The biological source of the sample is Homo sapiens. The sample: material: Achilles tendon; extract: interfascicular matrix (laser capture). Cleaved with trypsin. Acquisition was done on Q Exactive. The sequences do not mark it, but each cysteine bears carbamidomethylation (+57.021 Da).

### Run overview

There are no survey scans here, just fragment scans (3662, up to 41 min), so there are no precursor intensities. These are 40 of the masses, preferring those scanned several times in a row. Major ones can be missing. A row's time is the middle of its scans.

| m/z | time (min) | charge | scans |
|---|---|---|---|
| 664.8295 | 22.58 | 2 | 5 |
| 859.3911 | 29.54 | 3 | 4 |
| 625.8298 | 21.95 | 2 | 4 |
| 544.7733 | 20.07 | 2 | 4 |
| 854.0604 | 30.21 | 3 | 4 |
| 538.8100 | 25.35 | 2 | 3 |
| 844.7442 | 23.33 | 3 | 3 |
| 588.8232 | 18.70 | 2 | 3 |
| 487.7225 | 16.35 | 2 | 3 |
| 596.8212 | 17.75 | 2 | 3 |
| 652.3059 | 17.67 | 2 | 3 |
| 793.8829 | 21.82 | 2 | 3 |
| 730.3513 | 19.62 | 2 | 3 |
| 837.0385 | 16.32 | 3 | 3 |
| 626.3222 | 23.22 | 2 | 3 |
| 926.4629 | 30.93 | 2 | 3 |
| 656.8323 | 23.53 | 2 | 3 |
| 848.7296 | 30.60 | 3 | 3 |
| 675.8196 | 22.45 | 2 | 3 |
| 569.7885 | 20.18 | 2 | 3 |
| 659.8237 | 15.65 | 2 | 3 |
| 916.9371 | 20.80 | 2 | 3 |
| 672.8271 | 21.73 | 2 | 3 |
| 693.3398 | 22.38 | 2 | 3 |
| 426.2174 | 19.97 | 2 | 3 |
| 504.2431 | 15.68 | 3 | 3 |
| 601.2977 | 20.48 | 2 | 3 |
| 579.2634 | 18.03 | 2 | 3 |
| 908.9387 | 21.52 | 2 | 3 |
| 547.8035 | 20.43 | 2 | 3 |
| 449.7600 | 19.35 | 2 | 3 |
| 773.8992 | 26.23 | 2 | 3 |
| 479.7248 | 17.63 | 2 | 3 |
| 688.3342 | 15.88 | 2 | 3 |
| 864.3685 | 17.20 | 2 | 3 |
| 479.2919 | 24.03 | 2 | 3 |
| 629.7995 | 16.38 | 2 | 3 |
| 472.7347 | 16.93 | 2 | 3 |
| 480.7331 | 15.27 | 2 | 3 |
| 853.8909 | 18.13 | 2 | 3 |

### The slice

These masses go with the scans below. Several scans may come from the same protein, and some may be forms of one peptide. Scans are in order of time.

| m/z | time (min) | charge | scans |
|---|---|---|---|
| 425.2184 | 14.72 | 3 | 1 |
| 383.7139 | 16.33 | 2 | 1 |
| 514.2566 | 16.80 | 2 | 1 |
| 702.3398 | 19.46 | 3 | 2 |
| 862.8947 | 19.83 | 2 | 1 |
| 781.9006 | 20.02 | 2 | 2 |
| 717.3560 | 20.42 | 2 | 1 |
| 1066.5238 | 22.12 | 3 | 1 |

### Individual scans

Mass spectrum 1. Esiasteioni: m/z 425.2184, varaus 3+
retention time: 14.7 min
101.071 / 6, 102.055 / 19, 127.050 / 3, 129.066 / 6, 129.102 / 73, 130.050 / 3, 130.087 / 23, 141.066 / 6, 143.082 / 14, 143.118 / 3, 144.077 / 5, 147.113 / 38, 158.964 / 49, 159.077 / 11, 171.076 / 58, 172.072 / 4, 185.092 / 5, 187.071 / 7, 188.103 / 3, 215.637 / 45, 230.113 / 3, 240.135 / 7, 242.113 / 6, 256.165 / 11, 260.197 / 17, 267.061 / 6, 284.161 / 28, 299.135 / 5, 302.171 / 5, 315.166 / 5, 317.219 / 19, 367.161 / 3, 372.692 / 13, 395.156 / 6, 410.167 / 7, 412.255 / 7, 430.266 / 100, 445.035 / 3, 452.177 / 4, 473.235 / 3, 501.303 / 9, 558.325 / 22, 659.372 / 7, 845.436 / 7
Annotation: 101.071 [GA-CO internal], 102.055 [immonium E], 129.066 [GA internal], 129.102 [y1-H2O], 130.087 [y1-NH3], 141.066 [TG-H2O internal], 143.082 [P(ox)G-CO internal], 144.077 [a2], 147.113 [y1], 159.077 [TG internal], 171.076 [P(ox)G internal], 172.072 [b2], 185.092 [AP(ox) internal], 187.071 [GE internal], 215.637 [y4^2+], 230.113 [TGA internal], 242.113 [GAP(ox) internal], 260.197 [y2], 284.161 [P(ox)GL internal], 299.135 [b6-H2O^2+], 315.166 [GEK internal], 317.219 [y3], 412.255 [y4-H2O], 430.266 [y4], 501.303 [y5], 558.325 [y6], 659.372 [y7], 845.436 [y9]
Proposed peptide: NGEKGETGAP(ox)GLK
Estimated probability: 90%
Competing matches: none close
Source protein: Collagen alpha-1(III) chain (COL3A1, P02461)

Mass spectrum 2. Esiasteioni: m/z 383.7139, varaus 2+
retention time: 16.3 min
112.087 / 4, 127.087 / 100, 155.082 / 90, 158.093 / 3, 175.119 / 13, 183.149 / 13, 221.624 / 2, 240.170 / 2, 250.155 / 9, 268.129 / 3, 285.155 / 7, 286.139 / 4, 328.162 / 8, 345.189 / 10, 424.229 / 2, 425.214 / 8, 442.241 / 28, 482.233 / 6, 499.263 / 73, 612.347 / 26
Annotation: 112.087 [immonium R-NH3], 127.087 [a2], 155.082 [b2], 158.093 [y1-NH3], 175.119 [y1], 221.624 [y4^2+], 240.170 [a3], 250.155 [b3-H2O], 268.129 [GPP(ox) internal], 328.162 [y3-NH3], 345.189 [y3], 424.229 [y4-H2O], 425.214 [y4-NH3], 442.241 [y4], 482.233 [y5-NH3], 499.263 [y5], 612.347 [y6]
Proposed peptide: GPIGPP(ox)GR
Estimated probability: 75%
Competing matches: another sequence or form 25%
Source protein: Collagen alpha-2(V) chain (COL5A2, P05997) (or a close relative), if the peptide is right

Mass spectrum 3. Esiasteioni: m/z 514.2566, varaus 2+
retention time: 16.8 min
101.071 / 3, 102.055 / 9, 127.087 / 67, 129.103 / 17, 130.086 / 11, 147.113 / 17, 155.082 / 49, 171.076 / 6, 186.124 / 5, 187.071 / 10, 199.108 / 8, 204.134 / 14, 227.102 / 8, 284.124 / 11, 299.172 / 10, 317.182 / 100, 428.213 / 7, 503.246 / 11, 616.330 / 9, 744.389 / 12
Annotation: nothing assigned
Proposed peptide: unidentified

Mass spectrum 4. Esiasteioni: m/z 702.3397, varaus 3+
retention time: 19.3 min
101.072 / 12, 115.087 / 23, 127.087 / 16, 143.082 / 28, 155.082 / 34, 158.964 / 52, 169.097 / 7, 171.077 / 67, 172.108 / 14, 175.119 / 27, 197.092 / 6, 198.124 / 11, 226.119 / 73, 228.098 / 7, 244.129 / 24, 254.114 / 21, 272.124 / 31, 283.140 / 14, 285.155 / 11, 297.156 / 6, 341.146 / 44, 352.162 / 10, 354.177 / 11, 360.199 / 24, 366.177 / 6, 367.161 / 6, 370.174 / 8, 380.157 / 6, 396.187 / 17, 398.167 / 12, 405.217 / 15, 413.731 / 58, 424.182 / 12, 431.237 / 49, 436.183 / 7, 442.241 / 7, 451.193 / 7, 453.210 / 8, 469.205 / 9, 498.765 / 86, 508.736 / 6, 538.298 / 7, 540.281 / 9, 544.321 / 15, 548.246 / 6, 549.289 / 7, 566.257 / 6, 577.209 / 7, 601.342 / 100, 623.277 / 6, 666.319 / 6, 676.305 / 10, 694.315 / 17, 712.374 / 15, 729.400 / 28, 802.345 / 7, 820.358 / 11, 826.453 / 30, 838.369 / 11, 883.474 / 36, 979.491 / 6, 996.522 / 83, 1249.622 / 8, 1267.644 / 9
Annotation: 101.072 [immonium Q], 127.087 [PG-CO internal], 143.082 [P(ox)G-CO internal], 155.082 [PG internal], 169.097 [PA internal], 171.077 [P(ox)G internal], 175.119 [y1], 198.124 [PQ-CO internal], 226.119 [PQ internal], 254.114 [P(ox)GT-H2O internal], 272.124 [P(ox)GT internal], 283.140 [GPQ internal], 297.156 [PAGA internal], 341.146 [PGAD internal], 352.162 [b5-H2O], 360.199 [y3], 370.174 [b5], 396.187 [P(ox)GPQ internal], 398.167 [PGADG internal], 405.217 [y8-NH3^2+], 413.731 [y8^2+], 431.237 [y4], 442.241 [y9^2+], 453.210 [P(ox)GPQG internal], 498.765 [y10^2+], 540.281 [y11-H2O^2+], 544.321 [y5], 549.289 [y11^2+], 601.342 [y6], 712.374 [y7-NH3], 729.400 [y7], 820.358 [b11-H2O], 826.453 [y8], 838.369 [b11], 883.474 [y9], 979.491 [y10-NH3], 996.522 [y10], 1249.622 [y13-H2O], 1267.644 [y13]
Proposed peptide: GSPGADGPAGAP(ox)GTP(ox)GPQGIAGQR
Estimated probability: 70%
Competing matches: another sequence or form 30%
Source protein: Collagen alpha-1(I) chain (COL1A1, P02452), if the peptide is right

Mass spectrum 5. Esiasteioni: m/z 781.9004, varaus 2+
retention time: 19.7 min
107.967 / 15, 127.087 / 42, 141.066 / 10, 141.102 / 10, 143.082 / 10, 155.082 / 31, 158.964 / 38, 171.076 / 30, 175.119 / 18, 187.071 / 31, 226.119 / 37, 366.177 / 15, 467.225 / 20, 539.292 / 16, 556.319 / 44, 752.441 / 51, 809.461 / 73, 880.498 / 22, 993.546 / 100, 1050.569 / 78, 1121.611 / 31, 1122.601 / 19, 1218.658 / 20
Annotation: 127.087 [GP-CO internal], 143.082 [GP(ox)-CO internal], 155.082 [GP internal], 171.076 [GP(ox) internal], 175.119 [y1], 187.071 [b2], 226.119 [GPA internal], 467.225 [PAGP(ox)AG internal], 539.292 [y6-NH3], 556.319 [y6], 752.441 [y8], 809.461 [y9], 880.498 [y10], 993.546 [y11], 1050.569 [y12], 1121.611 [y13], 1218.658 [y14]
Proposed peptide: GETGPAGP(ox)AGPVGPVGAR
Estimated probability: 90%
Competing matches: none close
Source protein: Collagen alpha-1(I) chain (COL1A1, P02452)

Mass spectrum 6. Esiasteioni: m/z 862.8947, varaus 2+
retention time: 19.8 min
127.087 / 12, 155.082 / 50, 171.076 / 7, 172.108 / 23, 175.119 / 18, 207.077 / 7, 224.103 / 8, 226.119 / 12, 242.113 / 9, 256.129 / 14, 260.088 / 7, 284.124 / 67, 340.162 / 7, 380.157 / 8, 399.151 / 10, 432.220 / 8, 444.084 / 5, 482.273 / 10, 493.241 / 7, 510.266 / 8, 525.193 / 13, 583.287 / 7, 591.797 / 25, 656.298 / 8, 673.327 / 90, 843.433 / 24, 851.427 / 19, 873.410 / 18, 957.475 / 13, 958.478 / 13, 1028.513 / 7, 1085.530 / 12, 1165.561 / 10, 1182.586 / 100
Annotation: 127.087 [PG-CO internal], 155.082 [PG internal], 171.076 [P(ox)G internal], 175.119 [y1], 224.103 [GSP-H2O internal], 226.119 [PGA internal], 242.113 [GSP internal], 260.088 [b3], 284.124 [PGE internal], 340.162 [PGAN internal], 432.220 [y4], 510.266 [PGANGL internal], 525.193 [b6-H2O], 583.287 [y13-NH3^2+], 591.797 [y13^2+], 656.298 [y7-NH3], 673.327 [y7], 843.433 [y9], 957.475 [y10], 958.478 [y10 isotope], 1028.513 [y11], 1085.530 [y12], 1165.561 [y13-NH3], 1182.586 [y13]
Proposed peptide: DGSPGEPGANGLP(ox)GAAGER
Estimated probability: 70%
Competing matches: another sequence or form 30%
Source protein: Collagen alpha-1(III) chain (COL3A1, P02461), if the peptide is right

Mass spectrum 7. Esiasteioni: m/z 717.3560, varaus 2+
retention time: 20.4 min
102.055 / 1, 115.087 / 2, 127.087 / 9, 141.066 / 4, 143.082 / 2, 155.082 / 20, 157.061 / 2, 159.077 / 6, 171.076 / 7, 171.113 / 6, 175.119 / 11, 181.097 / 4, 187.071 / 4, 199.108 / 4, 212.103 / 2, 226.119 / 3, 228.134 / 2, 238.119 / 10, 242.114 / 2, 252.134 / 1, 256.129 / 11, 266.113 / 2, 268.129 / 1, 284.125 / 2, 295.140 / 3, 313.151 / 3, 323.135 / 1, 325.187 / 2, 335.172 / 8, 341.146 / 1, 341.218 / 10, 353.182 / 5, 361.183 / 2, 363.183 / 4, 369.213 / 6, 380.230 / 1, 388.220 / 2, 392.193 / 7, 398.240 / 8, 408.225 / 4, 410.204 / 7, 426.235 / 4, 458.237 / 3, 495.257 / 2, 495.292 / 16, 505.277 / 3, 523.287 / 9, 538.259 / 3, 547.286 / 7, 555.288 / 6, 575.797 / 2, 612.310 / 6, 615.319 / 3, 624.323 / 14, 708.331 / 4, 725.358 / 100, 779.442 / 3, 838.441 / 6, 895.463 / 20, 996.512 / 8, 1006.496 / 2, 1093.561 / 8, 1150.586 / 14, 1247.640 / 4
Annotation: 102.055 [immonium E], 127.087 [PG-CO internal], 143.082 [P(ox)G-CO internal], 155.082 [PG internal], 159.077 [a2], 171.076 [P(ox)G internal], 171.113 [GL internal], 175.119 [y1], 181.097 [PT-H2O internal], 187.071 [b2], 199.108 [PT internal], 252.134 [PGP internal], 256.129 [a3], 266.113 [b3-H2O], 268.129 [P(ox)GP internal], 284.125 [b3], 313.151 [a4], 323.135 [b4-H2O], 341.146 [b4], 353.182 [PGPT internal], 361.183 [y3], 363.183 [y7^2+], 369.213 [PTGL internal], 410.204 [PGPTG internal], 458.237 [y4], 523.287 [PGPTGL internal], 538.259 [y5-NH3], 547.286 [y11^2+], 555.288 [y5], 575.797 [y12^2+], 612.310 [y6], 615.319 [y13-H2O^2+], 624.323 [y13^2+], 708.331 [y7-NH3], 725.358 [y7], 838.441 [y8], 895.463 [y9], 996.512 [y10], 1093.561 [y11], 1150.586 [y12], 1247.640 [y13]
Proposed peptide: GEPGPTGLP(ox)GPPGER
Estimated probability: 45%
Competing matches: GEPGPTGIP(ox)GPPGER 45%
Source protein: Collagen alpha-1(I) chain (COL1A1, P02452)

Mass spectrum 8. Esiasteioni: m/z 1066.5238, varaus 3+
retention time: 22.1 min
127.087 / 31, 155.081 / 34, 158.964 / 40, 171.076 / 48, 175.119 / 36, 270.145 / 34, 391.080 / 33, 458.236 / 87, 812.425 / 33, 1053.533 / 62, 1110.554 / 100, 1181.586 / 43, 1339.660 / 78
Annotation: 127.087 [a2], 155.081 [b2], 171.076 [P(ox)G internal], 175.119 [y1], 270.145 [P(ox)GV internal], 458.236 [y4], 812.425 [y8], 1053.533 [y11], 1110.554 [y12], 1181.586 [y13], 1339.660 [y15]
Proposed peptide: GPSGPP(ox)GPDGNKGEP(ox)GVVGAVGTAGPSGPSGLPGER
Estimated probability: 30%
Competing matches: another sequence or form 70%
Source protein: Collagen alpha-2(I) chain (COL1A2, P08123), if the peptide is right

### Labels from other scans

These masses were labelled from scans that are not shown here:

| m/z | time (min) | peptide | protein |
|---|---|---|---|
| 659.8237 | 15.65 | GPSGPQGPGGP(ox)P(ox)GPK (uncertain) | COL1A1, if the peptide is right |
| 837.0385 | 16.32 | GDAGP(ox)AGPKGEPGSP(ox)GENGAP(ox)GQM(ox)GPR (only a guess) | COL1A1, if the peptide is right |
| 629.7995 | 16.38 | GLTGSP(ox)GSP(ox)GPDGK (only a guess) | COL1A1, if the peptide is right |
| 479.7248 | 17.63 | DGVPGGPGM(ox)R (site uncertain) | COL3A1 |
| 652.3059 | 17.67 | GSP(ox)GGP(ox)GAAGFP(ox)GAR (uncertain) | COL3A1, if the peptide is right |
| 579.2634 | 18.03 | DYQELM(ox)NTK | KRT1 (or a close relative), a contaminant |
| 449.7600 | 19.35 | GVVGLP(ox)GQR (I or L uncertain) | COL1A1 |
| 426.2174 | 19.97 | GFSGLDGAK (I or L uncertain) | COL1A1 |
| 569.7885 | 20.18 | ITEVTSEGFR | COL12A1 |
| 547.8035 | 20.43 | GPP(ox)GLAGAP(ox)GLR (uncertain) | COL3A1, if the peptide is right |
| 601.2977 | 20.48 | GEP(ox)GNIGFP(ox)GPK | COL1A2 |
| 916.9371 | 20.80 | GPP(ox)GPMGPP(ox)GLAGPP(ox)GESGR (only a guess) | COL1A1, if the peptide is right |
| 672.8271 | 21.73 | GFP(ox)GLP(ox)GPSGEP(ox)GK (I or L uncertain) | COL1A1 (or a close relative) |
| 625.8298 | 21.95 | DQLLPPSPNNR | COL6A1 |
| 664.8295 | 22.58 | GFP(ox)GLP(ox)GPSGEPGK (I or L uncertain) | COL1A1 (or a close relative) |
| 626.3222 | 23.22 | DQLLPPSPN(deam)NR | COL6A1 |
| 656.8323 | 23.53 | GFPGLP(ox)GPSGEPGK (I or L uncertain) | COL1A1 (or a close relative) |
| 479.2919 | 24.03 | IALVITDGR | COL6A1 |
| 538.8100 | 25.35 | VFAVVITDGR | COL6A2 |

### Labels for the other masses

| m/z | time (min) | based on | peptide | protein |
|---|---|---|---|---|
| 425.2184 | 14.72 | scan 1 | NGEKGETGAP(ox)GLK | COL3A1 |
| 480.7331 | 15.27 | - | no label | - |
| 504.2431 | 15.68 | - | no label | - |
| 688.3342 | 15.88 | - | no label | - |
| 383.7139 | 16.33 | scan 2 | GPIGPP(ox)GR (uncertain) | COL5A2 (or a close relative), if the peptide is right |
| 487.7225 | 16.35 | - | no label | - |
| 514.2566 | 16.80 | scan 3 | no label | - |
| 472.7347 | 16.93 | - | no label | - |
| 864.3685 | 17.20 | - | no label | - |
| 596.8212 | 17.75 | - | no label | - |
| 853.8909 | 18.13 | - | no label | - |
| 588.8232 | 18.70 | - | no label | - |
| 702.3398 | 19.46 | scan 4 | GSPGADGPAGAP(ox)GTP(ox)GPQGIAGQR (uncertain) | COL1A1, if the peptide is right |
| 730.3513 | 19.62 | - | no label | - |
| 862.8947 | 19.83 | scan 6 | DGSPGEPGANGLP(ox)GAAGER (uncertain) | COL3A1, if the peptide is right |
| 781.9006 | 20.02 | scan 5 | GETGPAGP(ox)AGPVGPVGAR | COL1A1 |
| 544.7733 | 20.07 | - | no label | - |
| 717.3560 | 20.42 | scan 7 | GEPGPTGLP(ox)GPPGER (I or L uncertain) | COL1A1 |
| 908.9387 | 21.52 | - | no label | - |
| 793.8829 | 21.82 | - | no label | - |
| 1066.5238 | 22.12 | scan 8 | GPSGPP(ox)GPDGNKGEP(ox)GVVGAVGTAGPSGPSGLPGER (only a guess) | COL1A2, if the peptide is right |
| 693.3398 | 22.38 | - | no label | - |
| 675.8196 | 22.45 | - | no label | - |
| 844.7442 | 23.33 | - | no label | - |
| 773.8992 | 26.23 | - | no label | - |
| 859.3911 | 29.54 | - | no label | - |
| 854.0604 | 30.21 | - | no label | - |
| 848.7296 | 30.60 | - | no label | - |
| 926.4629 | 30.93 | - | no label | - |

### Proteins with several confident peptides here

- Scans 5 and 7: 2 peptides of Collagen alpha-1(I) chain (COL1A1, P02452). These scans cover residues 473-487 and 1067-1084 of its 1464 residues. Scan 4 may belong here too.